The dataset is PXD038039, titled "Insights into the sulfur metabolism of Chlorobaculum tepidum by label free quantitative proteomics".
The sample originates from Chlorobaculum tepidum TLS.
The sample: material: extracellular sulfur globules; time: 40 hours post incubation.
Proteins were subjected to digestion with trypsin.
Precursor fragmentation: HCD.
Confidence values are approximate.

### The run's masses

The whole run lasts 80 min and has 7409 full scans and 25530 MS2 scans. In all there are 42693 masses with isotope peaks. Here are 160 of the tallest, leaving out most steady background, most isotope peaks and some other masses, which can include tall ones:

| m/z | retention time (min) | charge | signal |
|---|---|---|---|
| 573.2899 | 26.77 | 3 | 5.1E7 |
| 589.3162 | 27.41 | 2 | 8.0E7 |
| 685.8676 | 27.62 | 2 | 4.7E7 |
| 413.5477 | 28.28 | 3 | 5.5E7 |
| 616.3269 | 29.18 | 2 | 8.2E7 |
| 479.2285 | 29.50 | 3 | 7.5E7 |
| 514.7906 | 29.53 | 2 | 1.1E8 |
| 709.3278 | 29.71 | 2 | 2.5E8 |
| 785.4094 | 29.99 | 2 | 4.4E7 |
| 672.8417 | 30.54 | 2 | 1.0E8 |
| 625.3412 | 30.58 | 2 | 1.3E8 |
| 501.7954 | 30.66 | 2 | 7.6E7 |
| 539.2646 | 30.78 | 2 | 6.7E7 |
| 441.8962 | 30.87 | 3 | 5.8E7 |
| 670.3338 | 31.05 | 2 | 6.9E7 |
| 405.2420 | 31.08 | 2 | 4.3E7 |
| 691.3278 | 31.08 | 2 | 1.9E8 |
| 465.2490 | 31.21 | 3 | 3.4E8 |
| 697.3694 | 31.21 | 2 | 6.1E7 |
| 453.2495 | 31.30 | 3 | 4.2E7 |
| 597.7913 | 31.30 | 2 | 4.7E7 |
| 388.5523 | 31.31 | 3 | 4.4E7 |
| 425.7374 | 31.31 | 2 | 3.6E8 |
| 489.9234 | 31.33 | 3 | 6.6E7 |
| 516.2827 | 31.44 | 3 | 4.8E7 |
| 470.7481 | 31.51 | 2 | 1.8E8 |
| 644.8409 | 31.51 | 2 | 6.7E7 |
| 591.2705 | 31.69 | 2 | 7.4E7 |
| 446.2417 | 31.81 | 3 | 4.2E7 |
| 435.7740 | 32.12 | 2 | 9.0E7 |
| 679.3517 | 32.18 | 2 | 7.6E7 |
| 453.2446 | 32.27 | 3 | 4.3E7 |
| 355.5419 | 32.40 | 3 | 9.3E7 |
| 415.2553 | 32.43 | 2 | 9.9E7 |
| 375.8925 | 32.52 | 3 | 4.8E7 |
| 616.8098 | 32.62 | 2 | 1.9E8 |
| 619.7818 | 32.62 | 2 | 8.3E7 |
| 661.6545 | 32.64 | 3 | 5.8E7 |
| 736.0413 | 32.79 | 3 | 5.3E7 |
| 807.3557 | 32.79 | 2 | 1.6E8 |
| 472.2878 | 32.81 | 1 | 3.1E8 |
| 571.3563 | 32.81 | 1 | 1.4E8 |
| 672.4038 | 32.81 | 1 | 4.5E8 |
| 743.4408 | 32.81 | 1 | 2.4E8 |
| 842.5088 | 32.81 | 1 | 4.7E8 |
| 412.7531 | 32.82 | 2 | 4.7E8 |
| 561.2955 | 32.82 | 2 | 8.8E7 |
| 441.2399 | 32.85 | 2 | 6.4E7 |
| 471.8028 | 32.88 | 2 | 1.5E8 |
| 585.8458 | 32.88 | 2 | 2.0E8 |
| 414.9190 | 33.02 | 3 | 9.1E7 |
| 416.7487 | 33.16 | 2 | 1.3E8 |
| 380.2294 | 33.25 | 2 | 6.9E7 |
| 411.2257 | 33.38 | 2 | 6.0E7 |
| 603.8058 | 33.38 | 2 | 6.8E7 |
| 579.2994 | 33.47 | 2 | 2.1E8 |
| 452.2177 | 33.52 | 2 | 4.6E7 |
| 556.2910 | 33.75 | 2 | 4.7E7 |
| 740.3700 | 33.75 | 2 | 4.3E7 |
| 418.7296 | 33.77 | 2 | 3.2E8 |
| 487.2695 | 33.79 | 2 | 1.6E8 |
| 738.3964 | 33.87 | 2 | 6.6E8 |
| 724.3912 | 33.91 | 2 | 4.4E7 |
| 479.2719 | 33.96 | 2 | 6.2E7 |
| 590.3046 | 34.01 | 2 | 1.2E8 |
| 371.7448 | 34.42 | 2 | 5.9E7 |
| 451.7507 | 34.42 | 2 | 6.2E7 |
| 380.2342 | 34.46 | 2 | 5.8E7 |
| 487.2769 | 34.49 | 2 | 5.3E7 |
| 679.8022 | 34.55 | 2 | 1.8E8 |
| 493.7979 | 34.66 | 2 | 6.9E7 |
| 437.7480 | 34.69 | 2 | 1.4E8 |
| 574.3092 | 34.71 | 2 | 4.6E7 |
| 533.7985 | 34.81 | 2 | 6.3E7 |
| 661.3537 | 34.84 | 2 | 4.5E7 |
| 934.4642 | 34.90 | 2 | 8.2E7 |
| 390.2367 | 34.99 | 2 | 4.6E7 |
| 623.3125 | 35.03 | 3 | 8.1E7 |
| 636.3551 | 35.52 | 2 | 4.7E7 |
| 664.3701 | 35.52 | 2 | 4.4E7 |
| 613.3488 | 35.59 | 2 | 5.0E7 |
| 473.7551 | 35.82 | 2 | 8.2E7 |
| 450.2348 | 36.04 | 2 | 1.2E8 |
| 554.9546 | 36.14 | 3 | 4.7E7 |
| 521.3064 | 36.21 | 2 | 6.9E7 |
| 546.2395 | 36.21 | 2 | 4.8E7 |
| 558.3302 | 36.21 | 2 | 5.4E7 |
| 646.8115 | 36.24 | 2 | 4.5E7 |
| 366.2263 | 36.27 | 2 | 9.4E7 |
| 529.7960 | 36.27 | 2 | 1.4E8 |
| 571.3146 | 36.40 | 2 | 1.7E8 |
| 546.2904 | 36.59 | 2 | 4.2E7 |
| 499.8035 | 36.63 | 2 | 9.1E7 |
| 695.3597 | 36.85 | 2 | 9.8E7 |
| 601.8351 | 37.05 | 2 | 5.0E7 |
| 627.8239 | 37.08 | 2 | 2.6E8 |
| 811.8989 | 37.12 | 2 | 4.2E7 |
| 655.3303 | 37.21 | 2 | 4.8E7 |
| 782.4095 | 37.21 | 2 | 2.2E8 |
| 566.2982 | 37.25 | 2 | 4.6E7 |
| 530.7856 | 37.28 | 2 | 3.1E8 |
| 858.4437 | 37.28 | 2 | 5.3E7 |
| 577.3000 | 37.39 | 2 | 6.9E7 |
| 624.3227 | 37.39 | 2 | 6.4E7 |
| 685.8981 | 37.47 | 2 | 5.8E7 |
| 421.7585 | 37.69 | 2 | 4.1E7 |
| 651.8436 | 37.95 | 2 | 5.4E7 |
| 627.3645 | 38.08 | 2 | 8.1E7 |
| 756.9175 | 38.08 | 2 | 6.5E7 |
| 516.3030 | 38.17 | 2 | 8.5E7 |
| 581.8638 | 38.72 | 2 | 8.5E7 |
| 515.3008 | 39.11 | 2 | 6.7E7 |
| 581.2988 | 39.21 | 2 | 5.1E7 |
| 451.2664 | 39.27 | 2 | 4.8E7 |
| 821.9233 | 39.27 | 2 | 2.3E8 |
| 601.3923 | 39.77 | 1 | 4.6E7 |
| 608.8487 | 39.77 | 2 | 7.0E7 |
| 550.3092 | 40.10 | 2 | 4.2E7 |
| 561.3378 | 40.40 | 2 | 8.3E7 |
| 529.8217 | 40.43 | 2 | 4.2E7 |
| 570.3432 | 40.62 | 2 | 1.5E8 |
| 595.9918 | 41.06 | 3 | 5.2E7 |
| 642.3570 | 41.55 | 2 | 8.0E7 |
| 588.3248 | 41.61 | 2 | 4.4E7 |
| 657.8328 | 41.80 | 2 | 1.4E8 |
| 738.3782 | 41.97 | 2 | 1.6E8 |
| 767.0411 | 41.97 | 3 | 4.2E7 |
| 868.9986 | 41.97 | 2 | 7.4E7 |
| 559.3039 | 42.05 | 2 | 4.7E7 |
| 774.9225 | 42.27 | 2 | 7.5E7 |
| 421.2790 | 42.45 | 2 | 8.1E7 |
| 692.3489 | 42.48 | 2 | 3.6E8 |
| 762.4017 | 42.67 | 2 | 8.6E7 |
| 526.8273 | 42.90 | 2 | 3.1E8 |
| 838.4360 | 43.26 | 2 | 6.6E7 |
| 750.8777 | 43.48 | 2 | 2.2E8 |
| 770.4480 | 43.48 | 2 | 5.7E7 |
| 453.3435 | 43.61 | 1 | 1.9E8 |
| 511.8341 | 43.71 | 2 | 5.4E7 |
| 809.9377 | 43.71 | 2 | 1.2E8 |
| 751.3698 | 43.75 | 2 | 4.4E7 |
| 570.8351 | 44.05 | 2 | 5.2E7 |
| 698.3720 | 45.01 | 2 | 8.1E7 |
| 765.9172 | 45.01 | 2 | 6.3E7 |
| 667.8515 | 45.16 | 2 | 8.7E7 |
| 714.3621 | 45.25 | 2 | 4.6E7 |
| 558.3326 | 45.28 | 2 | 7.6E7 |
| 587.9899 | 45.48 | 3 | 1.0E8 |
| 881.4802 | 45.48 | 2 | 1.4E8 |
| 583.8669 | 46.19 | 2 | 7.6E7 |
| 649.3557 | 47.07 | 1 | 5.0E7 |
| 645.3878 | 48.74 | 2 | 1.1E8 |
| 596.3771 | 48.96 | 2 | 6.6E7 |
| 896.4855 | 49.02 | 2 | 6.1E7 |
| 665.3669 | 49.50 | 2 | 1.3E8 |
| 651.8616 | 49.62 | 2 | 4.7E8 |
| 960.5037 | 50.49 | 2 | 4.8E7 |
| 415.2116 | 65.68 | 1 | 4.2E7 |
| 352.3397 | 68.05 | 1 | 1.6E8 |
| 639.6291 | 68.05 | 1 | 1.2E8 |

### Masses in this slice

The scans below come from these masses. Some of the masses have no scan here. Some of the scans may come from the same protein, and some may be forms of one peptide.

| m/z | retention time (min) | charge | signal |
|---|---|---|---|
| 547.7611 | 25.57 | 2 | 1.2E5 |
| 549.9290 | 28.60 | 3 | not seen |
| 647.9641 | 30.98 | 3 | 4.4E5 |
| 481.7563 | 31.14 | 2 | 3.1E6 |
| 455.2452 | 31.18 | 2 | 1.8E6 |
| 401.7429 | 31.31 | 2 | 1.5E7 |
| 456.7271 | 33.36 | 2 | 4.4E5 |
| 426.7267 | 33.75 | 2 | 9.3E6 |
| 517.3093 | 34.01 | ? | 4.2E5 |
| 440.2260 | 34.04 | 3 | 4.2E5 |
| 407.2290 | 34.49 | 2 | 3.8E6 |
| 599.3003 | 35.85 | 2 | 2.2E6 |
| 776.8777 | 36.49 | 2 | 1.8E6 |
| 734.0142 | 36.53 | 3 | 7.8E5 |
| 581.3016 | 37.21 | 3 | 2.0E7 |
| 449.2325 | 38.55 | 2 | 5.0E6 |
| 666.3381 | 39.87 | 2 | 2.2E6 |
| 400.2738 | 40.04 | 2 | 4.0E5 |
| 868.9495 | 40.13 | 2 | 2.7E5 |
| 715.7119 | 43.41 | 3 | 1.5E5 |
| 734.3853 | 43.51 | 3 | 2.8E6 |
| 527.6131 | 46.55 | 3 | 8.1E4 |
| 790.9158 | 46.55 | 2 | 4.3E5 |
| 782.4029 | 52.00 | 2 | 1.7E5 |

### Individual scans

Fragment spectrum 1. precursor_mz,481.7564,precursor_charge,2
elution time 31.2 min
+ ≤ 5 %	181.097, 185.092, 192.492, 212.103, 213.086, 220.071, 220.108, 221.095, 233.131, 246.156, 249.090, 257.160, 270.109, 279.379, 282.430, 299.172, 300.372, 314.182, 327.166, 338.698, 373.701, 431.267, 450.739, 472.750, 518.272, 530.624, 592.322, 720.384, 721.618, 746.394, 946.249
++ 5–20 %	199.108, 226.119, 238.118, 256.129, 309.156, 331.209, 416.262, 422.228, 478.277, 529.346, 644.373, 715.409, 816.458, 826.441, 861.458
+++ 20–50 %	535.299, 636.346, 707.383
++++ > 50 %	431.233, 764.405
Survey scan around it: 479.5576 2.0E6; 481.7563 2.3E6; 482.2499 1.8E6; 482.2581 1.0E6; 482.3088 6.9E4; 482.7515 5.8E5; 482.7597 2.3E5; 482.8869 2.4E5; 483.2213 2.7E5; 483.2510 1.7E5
Interpretation: TPGATGFGVR (prob. 0.99)
Source protein: Probable cytosol aminopeptidase (pepA, Q8KD74)
Assignments: {"764.405": "y(8)", "431.233": "y(9)²⁺", "636.346": "y(6)", "535.299": "y(5)", "707.383": "y(7)", "861.458": "y(9)", "226.119": "internal PGA", "199.108": "b(2)", "256.129": "b(3)", "422.228": "y(9)-H2O²⁺", "238.118": "b(3)-H2O", "309.156": "b(4)-H2O", "478.277": "y(4)", "331.209": "y(3)", "327.166": "b(4)", "299.172": "a(4)", "746.394": "y(8)-H2O", "472.750": "p-H2O²⁺", "373.701": "y(8)-H2O²⁺", "314.182": "y(3)-NH3", "181.097": "b(2)-H2O", "518.272": "y(5)-NH3", "257.160": "y(2)-NH3"}
Probable second peptide in the scan: M[Oxidation]TADLGIAR/2 at m/z 482.25, with y(2) 246.156, b(2) 249.090, y(4) 416.262, y(5) 529.346, y(6) 644.373, y(7) 715.409, y(8) 816.458

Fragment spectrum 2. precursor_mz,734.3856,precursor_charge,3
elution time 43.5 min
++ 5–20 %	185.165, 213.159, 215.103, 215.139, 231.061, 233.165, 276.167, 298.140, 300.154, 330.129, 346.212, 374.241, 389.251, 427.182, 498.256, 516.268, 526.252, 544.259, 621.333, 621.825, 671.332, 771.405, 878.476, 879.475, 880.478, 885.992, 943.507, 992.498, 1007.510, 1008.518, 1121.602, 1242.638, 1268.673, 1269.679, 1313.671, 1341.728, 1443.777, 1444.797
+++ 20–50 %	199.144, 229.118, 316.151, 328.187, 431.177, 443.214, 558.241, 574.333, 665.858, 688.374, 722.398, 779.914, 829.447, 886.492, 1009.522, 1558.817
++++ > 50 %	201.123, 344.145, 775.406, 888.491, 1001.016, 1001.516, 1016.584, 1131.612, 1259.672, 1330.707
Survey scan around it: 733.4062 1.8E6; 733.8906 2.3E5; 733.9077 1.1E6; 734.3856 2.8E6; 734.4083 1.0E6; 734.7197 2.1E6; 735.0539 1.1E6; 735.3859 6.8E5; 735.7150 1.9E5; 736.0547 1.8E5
Interpretation: TVDDLVDLAQDKLSNGQLTR (prob. 0.99)
Source protein: Phytoene desaturase (CT1386, Q8KCM8)
Assignments: {"201.123": "b(2)", "775.406": "y(7)", "1001.516": "y(18)²⁺ M+1", "888.491": "y(8)", "1330.707": "y(12)", "1016.584": "y(9)", "1259.672": "y(11)", "1131.612": "y(10)", "1001.016": "y(18)²⁺", "344.145": "internal DDL", "779.914": "y(14)²⁺", "1558.817": "y(14)", "829.447": "y(15)²⁺", "722.398": "y(13)²⁺", "316.151": "b(3)", "229.118": "internal DL", "886.492": "y(16)²⁺ M+1", "443.214": "internal VDDL", "328.187": "internal DLV", "665.858": "y(12)²⁺", "688.374": "y(6)", "431.177": "b(4)", "574.333": "y(5)", "885.992": "y(16)²⁺", "231.061": "internal DD", "943.507": "y(17)²⁺", "215.103": "internal VD", "389.251": "y(3)", "621.825": "y(11)-NH3²⁺", "1242.638": "y(11)-NH3", "185.165": "internal LV-CO", "298.140": "b(3)-H2O", "621.333": "y(11)-H2O²⁺", "992.498": "y(18)-NH3²⁺", "276.167": "y(2)", "215.139": "internal LT", "526.252": "b(5)-H2O", "213.159": "internal LV", "771.405": "y(14)-NH3²⁺", "516.268": "a(5)", "1313.671": "b(12)", "544.259": "b(5)", "330.129": "internal VDD", "300.154": "internal DLA"}

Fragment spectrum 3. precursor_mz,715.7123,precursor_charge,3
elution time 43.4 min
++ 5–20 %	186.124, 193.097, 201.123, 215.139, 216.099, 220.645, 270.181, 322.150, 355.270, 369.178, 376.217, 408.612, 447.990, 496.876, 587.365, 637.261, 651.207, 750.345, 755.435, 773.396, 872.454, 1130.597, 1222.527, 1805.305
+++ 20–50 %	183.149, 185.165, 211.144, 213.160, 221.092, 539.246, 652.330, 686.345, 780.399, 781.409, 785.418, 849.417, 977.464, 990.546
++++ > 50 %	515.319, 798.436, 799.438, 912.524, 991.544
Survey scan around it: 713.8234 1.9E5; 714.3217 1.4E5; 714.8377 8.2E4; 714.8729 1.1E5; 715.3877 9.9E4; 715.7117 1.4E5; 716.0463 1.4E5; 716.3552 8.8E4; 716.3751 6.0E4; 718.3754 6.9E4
Interpretation: IVGIQSEKEALQVIDEAM[Oxidation]R (prob. 0.90)
Source protein: Schlafen AlbA-2 domain-containing protein (CT1393, Q4W543)
Assignments: {"185.165": "a(2)", "686.345": "y(6)-CH4SO", "213.160": "b(2)", "785.418": "y(7)-CH4SO", "849.417": "y(7)", "977.464": "y(8)", "750.345": "y(6)", "637.261": "y(5)", "270.181": "b(3)"}

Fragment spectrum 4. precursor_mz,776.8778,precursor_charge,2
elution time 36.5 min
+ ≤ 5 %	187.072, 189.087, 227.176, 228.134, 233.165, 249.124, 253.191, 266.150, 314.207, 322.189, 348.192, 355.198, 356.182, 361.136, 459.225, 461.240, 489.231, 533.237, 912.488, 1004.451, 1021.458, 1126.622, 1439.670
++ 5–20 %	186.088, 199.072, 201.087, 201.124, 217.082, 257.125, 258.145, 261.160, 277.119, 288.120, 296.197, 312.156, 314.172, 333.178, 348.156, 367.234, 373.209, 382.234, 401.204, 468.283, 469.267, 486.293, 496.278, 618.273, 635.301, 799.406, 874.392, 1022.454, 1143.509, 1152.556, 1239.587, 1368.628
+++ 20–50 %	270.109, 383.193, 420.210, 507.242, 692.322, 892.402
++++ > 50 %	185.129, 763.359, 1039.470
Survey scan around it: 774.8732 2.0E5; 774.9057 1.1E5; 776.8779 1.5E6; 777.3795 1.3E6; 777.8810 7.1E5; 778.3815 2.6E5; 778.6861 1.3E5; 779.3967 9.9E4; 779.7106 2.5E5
Interpretation: LAESIFEAGQSSGEK (prob. 0.99)
Source protein: Probable cytosol aminopeptidase (pepA, Q8KD74)
Assignments: {"1039.470": "y(10)", "763.359": "y(8)", "185.129": "b(2)", "692.322": "y(7)", "892.402": "y(9)", "507.242": "y(5)", "383.193": "b(4)-H2O", "270.109": "internal AES-H2O", "420.210": "y(4)", "1239.587": "y(12)", "1152.556": "y(11)", "401.204": "b(4)", "333.178": "y(3)", "277.119": "internal FE", "199.072": "internal ES-H2O", "201.087": "internal AE", "288.120": "internal AES", "874.392": "y(9)-H2O", "314.172": "b(3)", "217.082": "internal ES", "348.156": "internal FEA", "201.124": "internal SI", "635.301": "y(6)", "261.160": "internal IF", "186.088": "internal GQ", "257.125": "internal AGQ", "618.273": "y(6)-NH3", "373.209": "a(4)", "496.278": "b(5)-H2O", "258.145": "y(2)-H2O", "1368.628": "y(13)", "1022.454": "y(10)-NH3", "1021.458": "y(10)-H2O", "249.124": "internal FE-CO", "489.231": "y(5)-H2O", "189.087": "internal ES-CO", "233.165": "internal IF-CO", "348.192": "internal SIF", "361.136": "internal SSGE", "187.072": "internal GE", "461.240": "internal IFEA", "1439.670": "y(14)"}

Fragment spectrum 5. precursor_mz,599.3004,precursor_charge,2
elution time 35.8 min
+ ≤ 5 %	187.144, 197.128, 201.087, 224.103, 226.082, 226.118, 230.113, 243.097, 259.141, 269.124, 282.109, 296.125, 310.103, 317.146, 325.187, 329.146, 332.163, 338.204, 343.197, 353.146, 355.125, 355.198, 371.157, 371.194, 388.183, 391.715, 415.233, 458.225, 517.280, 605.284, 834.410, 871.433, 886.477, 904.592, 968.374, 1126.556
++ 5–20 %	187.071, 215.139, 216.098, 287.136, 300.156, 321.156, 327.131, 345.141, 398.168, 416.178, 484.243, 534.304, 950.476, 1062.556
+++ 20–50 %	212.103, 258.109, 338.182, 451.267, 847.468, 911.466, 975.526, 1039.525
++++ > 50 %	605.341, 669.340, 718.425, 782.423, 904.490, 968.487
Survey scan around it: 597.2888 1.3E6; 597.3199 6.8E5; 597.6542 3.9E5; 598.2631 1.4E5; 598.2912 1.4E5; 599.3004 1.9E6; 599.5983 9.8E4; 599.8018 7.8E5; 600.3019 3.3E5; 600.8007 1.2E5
Interpretation: ASAGEIAM[Oxidation]LYR (prob. 0.99)
Source protein: Probable cytosol aminopeptidase (pepA, Q8KD74)
Assignments: {"669.340": "y(5)", "904.490": "y(8)-CH4SO", "605.341": "y(5)-CH4SO", "782.423": "y(6)", "718.425": "y(6)-CH4SO", "968.487": "y(8)", "975.526": "y(9)-CH4SO", "258.109": "internal AGE", "212.103": "b(3)-H2O", "1039.525": "y(9)", "451.267": "y(3)", "911.466": "y(7)", "847.468": "y(7)-CH4SO", "338.182": "y(2)", "534.304": "y(4)-CH4SO", "187.071": "internal GE", "398.168": "b(5)-H2O", "416.178": "b(5)", "216.098": "internal SAG", "345.141": "internal SAGE", "300.156": "internal GEI", "287.136": "b(4)", "950.476": "y(8)-H2O", "1062.556": "y(10)-CH4SO", "321.156": "y(2)-NH3", "1126.556": "y(10)", "371.194": "internal AGEI", "388.183": "a(5)", "230.113": "b(3)", "332.163": "internal IAM[Oxidation]", "391.715": "y(6)²⁺", "269.124": "b(4)-H2O", "259.141": "a(4)"}

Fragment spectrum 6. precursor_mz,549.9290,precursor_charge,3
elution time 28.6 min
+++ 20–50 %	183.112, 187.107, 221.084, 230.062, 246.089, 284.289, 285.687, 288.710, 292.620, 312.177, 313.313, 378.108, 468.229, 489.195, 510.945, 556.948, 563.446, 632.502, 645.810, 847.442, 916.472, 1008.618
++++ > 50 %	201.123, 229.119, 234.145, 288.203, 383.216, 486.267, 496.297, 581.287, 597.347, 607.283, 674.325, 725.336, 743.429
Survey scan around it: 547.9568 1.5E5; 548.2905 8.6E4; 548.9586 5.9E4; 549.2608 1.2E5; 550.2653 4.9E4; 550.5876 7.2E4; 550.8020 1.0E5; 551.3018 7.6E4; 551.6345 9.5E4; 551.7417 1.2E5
Interpretation: LDTANGDNSYTLAHR (prob. 0.90)
Source protein: Schlafen AlbA-2 domain-containing protein (CT1393, Q4W543)
Assignments: {"383.216": "y(3)", "597.347": "y(5)", "496.297": "y(4)", "201.123": "a(2)", "229.119": "b(2)", "312.177": "y(2)", "847.442": "y(7)"}

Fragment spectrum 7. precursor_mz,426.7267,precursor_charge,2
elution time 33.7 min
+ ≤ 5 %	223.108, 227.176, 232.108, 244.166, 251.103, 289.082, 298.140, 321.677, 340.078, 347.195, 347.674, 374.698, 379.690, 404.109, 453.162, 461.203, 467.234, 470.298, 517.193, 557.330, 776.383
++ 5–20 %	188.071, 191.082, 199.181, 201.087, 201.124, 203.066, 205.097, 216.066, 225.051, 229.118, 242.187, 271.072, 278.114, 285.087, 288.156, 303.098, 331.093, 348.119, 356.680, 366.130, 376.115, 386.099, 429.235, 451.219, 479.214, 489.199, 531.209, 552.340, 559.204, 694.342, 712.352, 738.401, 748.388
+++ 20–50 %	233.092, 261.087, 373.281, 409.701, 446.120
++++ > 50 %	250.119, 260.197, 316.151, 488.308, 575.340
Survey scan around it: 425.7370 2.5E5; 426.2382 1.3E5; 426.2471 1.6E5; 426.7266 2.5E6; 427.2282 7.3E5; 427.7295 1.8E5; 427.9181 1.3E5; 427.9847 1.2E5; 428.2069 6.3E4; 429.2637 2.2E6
Interpretation: NYSDILK (prob. 0.99)
Source protein: Phytoene desaturase (CT1386, Q8KCM8)
Assignments: {"575.340": "y(5)", "250.119": "a(2)", "260.197": "y(2)", "316.151": "internal SDI", "488.308": "y(4)", "233.092": "internal YS-H2O", "261.087": "b(2)-NH3", "373.281": "y(3)", "738.401": "y(6)", "366.130": "internal YSD", "229.118": "internal DI", "242.187": "y(2)-H2O", "201.124": "internal DI-CO", "278.114": "b(2)", "199.181": "internal IL-CO", "429.235": "internal SDIL", "203.066": "internal SD", "348.119": "b(3)-NH3", "479.214": "internal YSDI", "251.103": "internal YS", "227.176": "internal IL", "557.330": "y(5)-H2O", "470.298": "y(4)-H2O", "223.108": "internal YS-CO", "298.140": "internal SDI-H2O"}

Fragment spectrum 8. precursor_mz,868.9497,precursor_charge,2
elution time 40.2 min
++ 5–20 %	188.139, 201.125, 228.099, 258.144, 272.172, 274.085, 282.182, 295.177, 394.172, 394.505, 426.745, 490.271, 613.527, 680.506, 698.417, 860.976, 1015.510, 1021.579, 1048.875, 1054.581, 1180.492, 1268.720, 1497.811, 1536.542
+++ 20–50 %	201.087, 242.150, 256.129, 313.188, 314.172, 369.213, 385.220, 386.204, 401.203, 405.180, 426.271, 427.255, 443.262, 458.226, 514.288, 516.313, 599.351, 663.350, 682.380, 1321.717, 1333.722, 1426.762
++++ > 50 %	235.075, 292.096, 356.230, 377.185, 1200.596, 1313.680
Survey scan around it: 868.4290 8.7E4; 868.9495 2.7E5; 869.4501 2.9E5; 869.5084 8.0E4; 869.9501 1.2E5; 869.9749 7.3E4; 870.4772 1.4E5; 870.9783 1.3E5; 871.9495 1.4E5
Interpretation: SM[Oxidation]GILTEQVVM[Oxidation]LQQK (prob. 0.90)
Source protein: DNA polymerase III, delta subunit, putative (CT1606, Q8KC20)
Assignments: {"235.075": "b(2)", "292.096": "b(3)", "377.185": "a(4)", "599.351": "y(5)-CH4SO", "405.180": "b(4)", "516.313": "y(4)", "386.204": "y(3)-NH3", "385.220": "y(3)-H2O", "663.350": "y(5)", "458.226": "internal TEQV", "1268.720": "y(11)-CH4SO", "274.085": "b(3)-H2O", "228.099": "b(3)-CH4SO", "698.417": "y(6)-CH4SO", "258.144": "y(2)-NH3"}

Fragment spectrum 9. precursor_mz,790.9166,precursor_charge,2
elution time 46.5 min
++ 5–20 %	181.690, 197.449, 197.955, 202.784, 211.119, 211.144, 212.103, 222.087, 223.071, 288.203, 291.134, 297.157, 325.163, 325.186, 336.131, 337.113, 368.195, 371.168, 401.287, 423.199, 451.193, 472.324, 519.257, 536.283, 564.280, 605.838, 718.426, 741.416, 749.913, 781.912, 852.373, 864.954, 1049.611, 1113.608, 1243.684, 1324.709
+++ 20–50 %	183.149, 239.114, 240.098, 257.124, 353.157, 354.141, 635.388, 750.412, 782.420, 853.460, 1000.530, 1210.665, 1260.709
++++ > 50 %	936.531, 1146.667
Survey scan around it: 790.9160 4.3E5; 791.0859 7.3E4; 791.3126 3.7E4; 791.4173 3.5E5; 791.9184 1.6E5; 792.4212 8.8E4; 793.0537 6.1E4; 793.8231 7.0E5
Interpretation: QQNPIFAM[Oxidation]YALLR (prob. 0.99)
Source protein: Phytoene desaturase (CT1386, Q8KCM8)
Assignments: {"1146.667": "y(10)-CH4SO", "936.531": "y(8)-CH4SO", "354.141": "b(3)-NH3", "1260.709": "y(11)-CH4SO", "239.114": "b(2)-H2O", "1000.530": "y(8)", "240.098": "b(2)-NH3", "1210.665": "y(10)", "353.157": "b(3)-H2O", "183.149": "internal PI-CO", "635.388": "y(5)", "782.420": "y(6)", "853.460": "y(7)", "257.124": "b(2)", "1324.709": "y(11)", "718.426": "y(6)-CH4SO", "781.912": "p-H2O²⁺", "288.203": "y(2)", "212.103": "internal NP", "211.144": "internal PI", "371.168": "b(3)", "451.193": "b(4)-NH3", "1049.611": "y(9)-CH4SO", "401.287": "y(3)", "1113.608": "y(9)", "605.838": "y(10)²⁺", "472.324": "y(4)", "564.280": "b(5)-NH3", "325.186": "internal NPI"}

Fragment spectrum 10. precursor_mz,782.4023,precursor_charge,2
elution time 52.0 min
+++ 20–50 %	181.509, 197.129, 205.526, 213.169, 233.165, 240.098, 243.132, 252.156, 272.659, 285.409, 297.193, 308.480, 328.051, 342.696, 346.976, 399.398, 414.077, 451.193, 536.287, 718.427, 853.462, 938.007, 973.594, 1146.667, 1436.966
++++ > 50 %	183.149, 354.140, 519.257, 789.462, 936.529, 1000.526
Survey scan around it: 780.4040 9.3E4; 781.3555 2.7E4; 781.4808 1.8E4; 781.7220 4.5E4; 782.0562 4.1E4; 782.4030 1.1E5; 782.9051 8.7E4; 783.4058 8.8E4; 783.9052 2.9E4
Relative to scan 9, this peptide measures about 17.03 Da lighter. Recurring here: scan 9's y(7) and y(8). Shifted by that mass: that scan's b(2) to 240.098, b(3) to 354.140.
Interpretation: [Gln->pyro-Glu]-QQNPIFAM[Oxidation]YALLR (prob. 0.90)
Source protein: Phytoene desaturase (CT1386, Q8KCM8)
Assignments: {"789.462": "y(7)-CH4SO", "1000.526": "y(8)", "936.529": "y(8)-CH4SO", "354.140": "b(3)", "1146.667": "y(10)-CH4SO", "853.462": "y(7)", "240.098": "b(2)", "451.193": "b(4)", "718.427": "y(6)-CH4SO"}

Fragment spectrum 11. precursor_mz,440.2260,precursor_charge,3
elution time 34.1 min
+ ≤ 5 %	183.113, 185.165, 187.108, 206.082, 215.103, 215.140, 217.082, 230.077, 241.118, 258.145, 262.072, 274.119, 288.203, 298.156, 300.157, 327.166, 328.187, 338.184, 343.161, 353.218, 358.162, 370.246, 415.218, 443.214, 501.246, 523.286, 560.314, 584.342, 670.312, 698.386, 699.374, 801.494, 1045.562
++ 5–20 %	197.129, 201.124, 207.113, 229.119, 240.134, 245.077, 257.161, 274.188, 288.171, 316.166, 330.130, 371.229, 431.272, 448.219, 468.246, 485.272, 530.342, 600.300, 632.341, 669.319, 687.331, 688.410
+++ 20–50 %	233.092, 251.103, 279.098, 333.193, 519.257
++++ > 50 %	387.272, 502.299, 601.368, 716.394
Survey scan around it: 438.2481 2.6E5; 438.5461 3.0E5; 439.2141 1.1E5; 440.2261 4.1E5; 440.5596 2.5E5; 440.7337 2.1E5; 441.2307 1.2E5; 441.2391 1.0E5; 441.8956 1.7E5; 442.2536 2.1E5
Interpretation: KEINDSIADWK (prob. 0.99)
Source protein: Phytoene desaturase (CT1386, Q8KCM8)
Assignments: {"333.193": "y(2)", "519.257": "y(4)", "600.300": "b(5)", "687.331": "b(6)", "485.272": "b(4)", "468.246": "b(4)-NH3", "448.219": "y(3)", "240.134": "b(2)-H2O", "632.341": "y(5)", "371.229": "b(3)", "669.319": "b(6)-H2O", "316.166": "y(2)-NH3", "258.145": "b(2)", "670.312": "b(6)-NH3", "300.157": "internal IAD", "353.218": "b(3)-H2O", "241.118": "b(2)-NH3", "343.161": "internal IND", "501.246": "y(4)-H2O"}
Probable second peptide in the scan: YDVDIVR/2 at m/z 440.23, with y(2) 274.188, b(2) 279.098, y(3) 387.272, y(4) 502.299, y(5) 601.368, y(6) 716.394

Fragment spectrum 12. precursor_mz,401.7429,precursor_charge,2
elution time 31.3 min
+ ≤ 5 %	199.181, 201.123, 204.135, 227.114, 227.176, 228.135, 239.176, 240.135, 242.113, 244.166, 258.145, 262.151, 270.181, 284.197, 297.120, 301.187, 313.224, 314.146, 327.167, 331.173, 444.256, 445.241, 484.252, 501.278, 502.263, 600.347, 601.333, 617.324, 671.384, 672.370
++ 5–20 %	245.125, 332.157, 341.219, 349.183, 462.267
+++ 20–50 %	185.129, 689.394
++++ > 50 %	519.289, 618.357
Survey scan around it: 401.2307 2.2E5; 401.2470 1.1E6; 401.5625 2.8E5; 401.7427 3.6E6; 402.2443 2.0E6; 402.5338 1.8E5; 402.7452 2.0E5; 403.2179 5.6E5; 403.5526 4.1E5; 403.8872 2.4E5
Interpretation: LAVGISSR (prob. 0.99)
Source protein: Phytoene desaturase (CT1386, Q8KCM8)
Assignments: {"519.289": "y(5)", "618.357": "y(6)", "185.129": "b(2)", "689.394": "y(7)", "349.183": "y(3)", "341.219": "b(4)", "462.267": "y(4)", "332.157": "y(3)-NH3", "245.125": "y(2)-NH3", "262.151": "y(2)", "502.263": "y(5)-NH3", "501.278": "y(5)-H2O", "600.347": "y(6)-H2O", "228.135": "internal AVG", "601.333": "y(6)-NH3", "258.145": "internal GIS", "313.224": "a(4)", "445.241": "y(4)-NH3", "270.181": "internal VGI", "240.135": "internal GIS-H2O", "284.197": "b(3)", "672.370": "y(7)-NH3", "671.384": "y(7)-H2O", "201.123": "internal IS", "331.173": "y(3)-H2O", "444.256": "y(4)-H2O"}

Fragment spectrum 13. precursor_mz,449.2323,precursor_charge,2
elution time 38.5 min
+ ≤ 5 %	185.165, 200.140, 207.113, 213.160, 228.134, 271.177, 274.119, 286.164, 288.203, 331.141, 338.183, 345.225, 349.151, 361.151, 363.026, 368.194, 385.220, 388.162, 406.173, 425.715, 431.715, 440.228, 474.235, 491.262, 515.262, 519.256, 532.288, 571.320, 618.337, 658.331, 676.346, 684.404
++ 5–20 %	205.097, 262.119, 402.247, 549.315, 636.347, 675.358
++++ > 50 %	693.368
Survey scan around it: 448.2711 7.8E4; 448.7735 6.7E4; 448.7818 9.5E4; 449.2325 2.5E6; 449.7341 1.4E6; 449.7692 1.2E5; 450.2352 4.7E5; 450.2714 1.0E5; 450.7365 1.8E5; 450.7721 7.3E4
Interpretation: GFGSFNIR (prob. 0.99)
Source protein: DNA-binding protein HU-alpha, putative (CT0295, Q8KFM7)
Assignments: {"693.368": "y(6)", "636.347": "y(5)", "549.315": "y(4)", "205.097": "b(2)", "675.358": "y(6)-H2O", "402.247": "y(3)", "262.119": "b(3)", "288.203": "y(2)", "385.220": "y(3)-NH3", "676.346": "y(6)-NH3", "406.173": "internal GSFN", "440.228": "p-H2O²⁺", "271.177": "y(2)-NH3", "200.140": "internal NI-CO", "338.183": "y(6)-H2O²⁺", "228.134": "internal NI", "349.151": "b(4)", "532.288": "y(4)-NH3", "331.141": "b(4)-H2O", "618.337": "y(5)-H2O"}

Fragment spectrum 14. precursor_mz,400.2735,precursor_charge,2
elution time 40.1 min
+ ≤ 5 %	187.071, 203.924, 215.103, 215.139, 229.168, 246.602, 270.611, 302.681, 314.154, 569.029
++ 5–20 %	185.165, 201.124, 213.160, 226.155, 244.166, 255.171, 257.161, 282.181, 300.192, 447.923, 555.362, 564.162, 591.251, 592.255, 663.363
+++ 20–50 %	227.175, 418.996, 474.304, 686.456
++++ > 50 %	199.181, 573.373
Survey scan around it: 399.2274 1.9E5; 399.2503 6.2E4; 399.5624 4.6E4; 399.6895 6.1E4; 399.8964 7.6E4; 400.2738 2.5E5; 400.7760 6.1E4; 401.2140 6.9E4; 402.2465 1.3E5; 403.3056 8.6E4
Interpretation: ILVSLVR (prob. 0.90)
Source protein: Schlafen AlbA-2 domain-containing protein (CT1393, Q4W543)
Assignments: {"573.373": "y(5)", "199.181": "a(2)", "474.304": "y(4)", "686.456": "y(6)", "227.175": "b(2)", "257.161": "y(2)-NH3", "185.165": "internal LV-CO", "282.181": "internal LVS-H2O", "300.192": "internal LVS", "213.160": "internal LV", "201.124": "internal SL", "555.362": "y(5)-H2O"}

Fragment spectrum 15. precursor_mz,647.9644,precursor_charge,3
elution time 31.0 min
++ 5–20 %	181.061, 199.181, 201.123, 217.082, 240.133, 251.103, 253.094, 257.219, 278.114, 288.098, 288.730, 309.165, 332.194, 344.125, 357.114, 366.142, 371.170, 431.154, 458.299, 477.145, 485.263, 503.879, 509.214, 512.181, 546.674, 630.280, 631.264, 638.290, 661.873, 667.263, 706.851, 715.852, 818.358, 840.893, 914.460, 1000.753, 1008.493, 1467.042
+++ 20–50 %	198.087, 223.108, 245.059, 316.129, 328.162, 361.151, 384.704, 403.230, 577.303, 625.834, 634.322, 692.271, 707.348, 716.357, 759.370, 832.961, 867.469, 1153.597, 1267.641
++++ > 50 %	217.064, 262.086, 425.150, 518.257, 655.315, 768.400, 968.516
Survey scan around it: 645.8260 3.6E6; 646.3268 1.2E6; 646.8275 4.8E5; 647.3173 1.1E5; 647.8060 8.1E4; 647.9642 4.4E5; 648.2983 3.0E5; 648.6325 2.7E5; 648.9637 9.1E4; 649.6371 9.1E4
Interpretation: M[Oxidation]NYSYNGQTVLHDAGQK (prob. 0.99)
Source protein: Phytoene desaturase (CT1386, Q8KCM8)
Assignments: {"768.400": "y(7)", "655.315": "y(6)", "262.086": "b(2)", "968.516": "y(9)", "518.257": "y(5)", "425.150": "b(3)", "223.108": "internal YS-CO", "403.230": "y(4)", "867.469": "y(8)", "1153.597": "y(11)", "245.059": "b(2)-NH3", "577.303": "y(11)²⁺", "759.370": "y(14)²⁺", "328.162": "y(6)²⁺", "634.322": "y(12)²⁺", "361.151": "b(3)-CH4SO", "1267.641": "y(12)", "198.087": "b(2)-CH4SO", "707.348": "y(13)-NH3²⁺", "384.704": "y(7)²⁺", "716.357": "y(13)²⁺ M+1", "332.194": "y(3)", "278.114": "internal NY", "715.852": "y(13)²⁺", "253.094": "internal HD", "512.181": "b(4)", "638.290": "y(6)-NH3", "251.103": "internal YS", "706.851": "y(13)-H2O²⁺", "201.123": "internal TV"}

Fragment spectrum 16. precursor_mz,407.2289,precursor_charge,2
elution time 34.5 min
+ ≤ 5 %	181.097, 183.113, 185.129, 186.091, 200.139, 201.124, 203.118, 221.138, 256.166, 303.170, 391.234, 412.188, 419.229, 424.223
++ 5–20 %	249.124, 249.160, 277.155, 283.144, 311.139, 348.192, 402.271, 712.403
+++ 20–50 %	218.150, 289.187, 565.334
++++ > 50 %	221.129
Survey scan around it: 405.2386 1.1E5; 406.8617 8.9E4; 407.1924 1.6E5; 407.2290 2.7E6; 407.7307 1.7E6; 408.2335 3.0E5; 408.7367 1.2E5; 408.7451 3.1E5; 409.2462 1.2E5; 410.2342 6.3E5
Interpretation: TFYLAAK (prob. 0.99)
Source protein: Phytoene desaturase (CT1386, Q8KCM8)
Assignments: {"221.129": "a(2)", "565.334": "y(5)", "289.187": "y(3)", "218.150": "y(2)", "277.155": "internal YL", "249.160": "internal YL-CO", "348.192": "y(6)-NH3²⁺", "402.271": "y(4)", "249.124": "b(2)", "283.144": "internal FY-CO", "311.139": "internal FY", "712.403": "y(6)", "200.139": "y(2)-H2O", "185.129": "internal LA", "424.223": "internal FYL", "256.166": "internal LAA", "419.229": "internal YLAA", "201.124": "y(2)-NH3", "412.188": "b(3)"}

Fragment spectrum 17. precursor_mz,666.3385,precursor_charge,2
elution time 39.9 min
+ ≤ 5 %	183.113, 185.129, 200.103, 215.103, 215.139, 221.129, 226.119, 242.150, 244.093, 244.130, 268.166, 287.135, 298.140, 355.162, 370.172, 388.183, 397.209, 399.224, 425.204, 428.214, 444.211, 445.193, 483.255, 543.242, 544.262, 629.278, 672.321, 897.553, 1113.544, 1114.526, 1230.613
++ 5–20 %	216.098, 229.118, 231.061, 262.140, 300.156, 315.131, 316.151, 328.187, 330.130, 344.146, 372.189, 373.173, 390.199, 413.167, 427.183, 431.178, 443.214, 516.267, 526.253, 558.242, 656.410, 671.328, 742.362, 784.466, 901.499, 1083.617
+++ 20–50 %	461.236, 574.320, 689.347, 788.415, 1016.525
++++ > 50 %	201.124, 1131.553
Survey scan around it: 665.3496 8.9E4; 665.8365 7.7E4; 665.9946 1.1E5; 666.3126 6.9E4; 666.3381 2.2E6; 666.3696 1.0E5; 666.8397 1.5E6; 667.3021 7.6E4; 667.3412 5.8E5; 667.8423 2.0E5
Compared with scan 2, this peptide measures about 869.47 Da lighter. Shared peaks include that scan's b(2), b(3), b(4) and b(5). Moved by the same mass: scan 2's y(10) to 262.140 (y(2) here), y(11) to 390.199 (y(3) here), y(12) to 461.236 (y(4) here), y(14) to 689.347 (y(6) here).
Interpretation: TVDDLVDLAQDK (prob. 0.99)
Source protein: Phytoene desaturase (CT1386, Q8KCM8)
Assignments: {"1131.553": "y(10)", "201.124": "b(2)", "689.347": "y(6)", "788.415": "y(7)", "461.236": "y(4)", "574.320": "y(5)", "1016.525": "y(9)", "901.499": "y(8)", "390.199": "y(3)", "373.173": "y(3)-NH3", "344.146": "internal DDL", "316.151": "b(3)", "262.140": "y(2)", "431.178": "b(4)", "443.214": "internal VDDL", "372.189": "y(3)-H2O", "328.187": "internal DLV", "229.118": "internal DL", "526.253": "b(5)-H2O", "413.167": "b(4)-H2O", "330.130": "internal VDD", "315.131": "internal AQD", "216.098": "internal QD-CO", "516.267": "a(5)", "300.156": "internal DLA", "231.061": "internal DD", "428.214": "internal DLAQ", "399.224": "internal VDLA", "1114.526": "y(10)-NH3", "244.093": "internal QD", "298.140": "b(3)-H2O", "544.262": "b(5)", "215.103": "internal VD", "1113.544": "y(10)-H2O", "183.113": "b(2)-H2O", "200.103": "internal AQ", "185.129": "internal LA", "444.211": "y(4)-NH3", "244.130": "y(2)-H2O", "672.321": "y(6)-NH3", "1230.613": "y(11)"}
Probable second peptide in the scan: FTGELQPGITLR/2 at m/z 666.37, with y(6) 656.410, y(7) 784.466, y(8) 897.553, y(10) 1083.617

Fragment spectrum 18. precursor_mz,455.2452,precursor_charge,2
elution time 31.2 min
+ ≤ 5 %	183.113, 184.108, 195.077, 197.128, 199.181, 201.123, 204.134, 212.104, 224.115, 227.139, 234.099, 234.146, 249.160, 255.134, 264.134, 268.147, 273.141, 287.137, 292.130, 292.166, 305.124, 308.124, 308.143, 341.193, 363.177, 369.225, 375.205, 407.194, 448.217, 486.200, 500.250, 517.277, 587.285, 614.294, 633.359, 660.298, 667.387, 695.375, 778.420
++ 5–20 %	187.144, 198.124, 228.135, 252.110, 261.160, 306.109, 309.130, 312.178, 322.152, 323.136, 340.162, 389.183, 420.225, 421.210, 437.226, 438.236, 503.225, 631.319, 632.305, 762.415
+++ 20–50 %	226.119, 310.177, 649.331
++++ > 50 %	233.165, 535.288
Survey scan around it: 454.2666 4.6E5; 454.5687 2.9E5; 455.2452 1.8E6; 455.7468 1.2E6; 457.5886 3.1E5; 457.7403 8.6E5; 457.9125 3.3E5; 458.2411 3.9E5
Interpretation: FLNPQYK (prob. 0.99)
Source protein: Membrane-bound lytic murein transglycosylase, putative (CT0979, Q8KDR6)
Assignments: {"233.165": "a(2)", "535.288": "y(4)", "649.331": "y(5)", "226.119": "internal PQ", "310.177": "y(2)", "261.160": "b(2)", "340.162": "internal NPQ", "762.415": "y(6)", "421.210": "y(3)-NH3", "632.305": "y(5)-NH3", "389.183": "internal PQY", "420.225": "y(3)-H2O", "438.236": "y(3)", "228.135": "internal LN", "198.124": "internal PQ-CO", "503.225": "internal NPQY", "292.166": "y(2)-H2O", "184.108": "internal NP-CO", "375.205": "b(3)", "292.130": "internal QY", "212.104": "internal NP", "264.134": "internal QY-CO", "517.277": "y(4)-H2O", "268.147": "y(4)²⁺"}

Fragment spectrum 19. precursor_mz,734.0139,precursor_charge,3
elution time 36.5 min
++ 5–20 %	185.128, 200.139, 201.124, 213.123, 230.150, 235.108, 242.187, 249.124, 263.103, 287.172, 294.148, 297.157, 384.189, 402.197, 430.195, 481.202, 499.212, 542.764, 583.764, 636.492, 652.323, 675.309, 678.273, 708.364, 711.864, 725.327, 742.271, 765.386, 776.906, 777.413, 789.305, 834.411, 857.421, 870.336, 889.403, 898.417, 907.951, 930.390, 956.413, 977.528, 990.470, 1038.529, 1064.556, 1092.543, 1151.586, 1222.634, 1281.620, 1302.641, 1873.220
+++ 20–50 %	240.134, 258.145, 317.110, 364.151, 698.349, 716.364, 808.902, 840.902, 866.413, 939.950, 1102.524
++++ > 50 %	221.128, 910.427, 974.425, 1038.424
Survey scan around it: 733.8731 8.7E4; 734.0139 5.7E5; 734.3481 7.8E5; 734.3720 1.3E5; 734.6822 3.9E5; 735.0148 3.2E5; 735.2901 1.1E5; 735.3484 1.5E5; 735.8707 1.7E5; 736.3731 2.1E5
Interpretation: GVTFDSGGISLKPAQGM[Oxidation]DEM[Oxidation]K (prob. 0.90)
Source protein: Probable cytosol aminopeptidase (pepA, Q8KD74)
Assignments: {"974.425": "y(9)-CH4SO", "1038.424": "y(9)", "258.145": "b(3)", "240.134": "b(3)-H2O", "866.413": "y(17)-CH4SO²⁺", "808.902": "y(16)-CH4SO²⁺", "317.110": "internal DSGG", "1102.524": "y(10)-CH4SO", "364.151": "internal TFD", "840.902": "y(16)²⁺", "1302.641": "y(12)-CH4SO", "898.417": "y(17)²⁺", "294.148": "y(2)", "230.150": "a(3)", "834.411": "b(9)", "297.157": "internal PAQ", "678.273": "y(6)-CH4SO", "583.764": "y(10)²⁺", "870.336": "y(7)", "675.309": "y(12)-NH3²⁺", "742.271": "y(6)", "889.403": "y(17)-H2O²⁺"}

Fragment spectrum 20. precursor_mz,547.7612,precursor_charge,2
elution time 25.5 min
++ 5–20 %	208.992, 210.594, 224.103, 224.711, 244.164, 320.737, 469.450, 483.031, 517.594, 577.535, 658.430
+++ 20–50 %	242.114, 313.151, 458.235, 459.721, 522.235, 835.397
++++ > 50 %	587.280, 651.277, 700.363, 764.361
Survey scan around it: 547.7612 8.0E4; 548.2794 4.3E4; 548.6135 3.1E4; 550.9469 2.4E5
Interpretation: ASTAIEEAM[Oxidation]R (prob. 0.90)
Source protein: DNA polymerase III, delta subunit, putative (CT1606, Q8KC20)
Assignments: {"651.277": "y(5)", "587.280": "y(5)-CH4SO", "700.363": "y(6)-CH4SO", "764.361": "y(6)", "835.397": "y(7)", "242.114": "b(3)-H2O", "522.235": "y(4)", "313.151": "b(4)-H2O", "459.721": "y(8)-H2O²⁺", "458.235": "y(4)-CH4SO"}

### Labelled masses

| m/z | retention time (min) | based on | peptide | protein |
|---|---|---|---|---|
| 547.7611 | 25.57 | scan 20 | ASTAIEEAM[Oxidation]R | DNA polymerase III, delta subunit, putative (Q8KC20) |
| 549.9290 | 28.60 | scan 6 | LDTANGDNSYTLAHR | Schlafen AlbA-2 domain-containing protein (Q4W543) |
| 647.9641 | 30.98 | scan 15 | M[Oxidation]NYSYNGQTVLHDAGQK | Phytoene desaturase (Q8KCM8) |
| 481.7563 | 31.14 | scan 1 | TPGATGFGVR | pepA |
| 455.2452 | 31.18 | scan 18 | FLNPQYK | Membrane-bound lytic murein transglycosylase, putative (Q8KDR6) |
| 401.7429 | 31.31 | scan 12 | LAVGISSR | Phytoene desaturase (Q8KCM8) |
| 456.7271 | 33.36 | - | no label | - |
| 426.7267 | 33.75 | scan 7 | NYSDILK | Phytoene desaturase (Q8KCM8) |
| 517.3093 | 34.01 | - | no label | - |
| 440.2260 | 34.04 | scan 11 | KEINDSIADWK | Phytoene desaturase (Q8KCM8) |
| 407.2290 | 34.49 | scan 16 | TFYLAAK | Phytoene desaturase (Q8KCM8) |
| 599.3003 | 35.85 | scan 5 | ASAGEIAM[Oxidation]LYR | pepA |
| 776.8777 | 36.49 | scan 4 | LAESIFEAGQSSGEK | pepA |
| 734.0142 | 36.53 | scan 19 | GVTFDSGGISLKPAQGM[Oxidation]DEM[Oxidation]K | pepA |
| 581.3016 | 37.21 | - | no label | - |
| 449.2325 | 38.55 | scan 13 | GFGSFNIR | DNA-binding protein HU-alpha, putative (Q8KFM7) |
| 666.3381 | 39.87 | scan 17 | TVDDLVDLAQDK | Phytoene desaturase (Q8KCM8) |
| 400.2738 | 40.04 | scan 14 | ILVSLVR | Schlafen AlbA-2 domain-containing protein (Q4W543) |
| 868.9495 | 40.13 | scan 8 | SM[Oxidation]GILTEQVVM[Oxidation]LQQK | DNA polymerase III, delta subunit, putative (Q8KC20) |
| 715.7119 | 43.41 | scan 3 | IVGIQSEKEALQVIDEAM[Oxidation]R | Schlafen AlbA-2 domain-containing protein (Q4W543) |
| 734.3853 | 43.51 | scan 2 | TVDDLVDLAQDKLSNGQLTR | Phytoene desaturase (Q8KCM8) |
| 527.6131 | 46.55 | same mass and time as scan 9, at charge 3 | QQNPIFAM[Oxidation]YALLR | Phytoene desaturase (Q8KCM8) |
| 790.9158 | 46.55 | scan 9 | QQNPIFAM[Oxidation]YALLR | Phytoene desaturase (Q8KCM8) |
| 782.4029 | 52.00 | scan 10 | [Gln->pyro-Glu]-QQNPIFAM[Oxidation]YALLR | Phytoene desaturase (Q8KCM8) |

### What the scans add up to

- Scans 1, 4, 5 and 19: 4 peptides of Probable cytosol aminopeptidase (pepA, Q8KD74). These scans cover residues 50-60, 273-293, 405-419 and 485-494 of its 504 residues.
- Scans 2, 7, 9, 10, 11, 12, 15, 16 and 17: 8 peptides of Phytoene desaturase (CT1386, Q8KCM8). These scans cover residues 1-17, 37-43, 49-92 and 260-274 of its 310 residues.
- Scans 3, 6 and 14: 3 peptides of Schlafen AlbA-2 domain-containing protein (CT1393, Q4W543). These scans cover residues 62-80, 200-206 and 212-226 of its 226 residues.
- Scans 8 and 20: 2 peptides of DNA polymerase III, delta subunit, putative (CT1606, Q8KC20). These scans cover residues 132-146 and 354-363 of its 390 residues.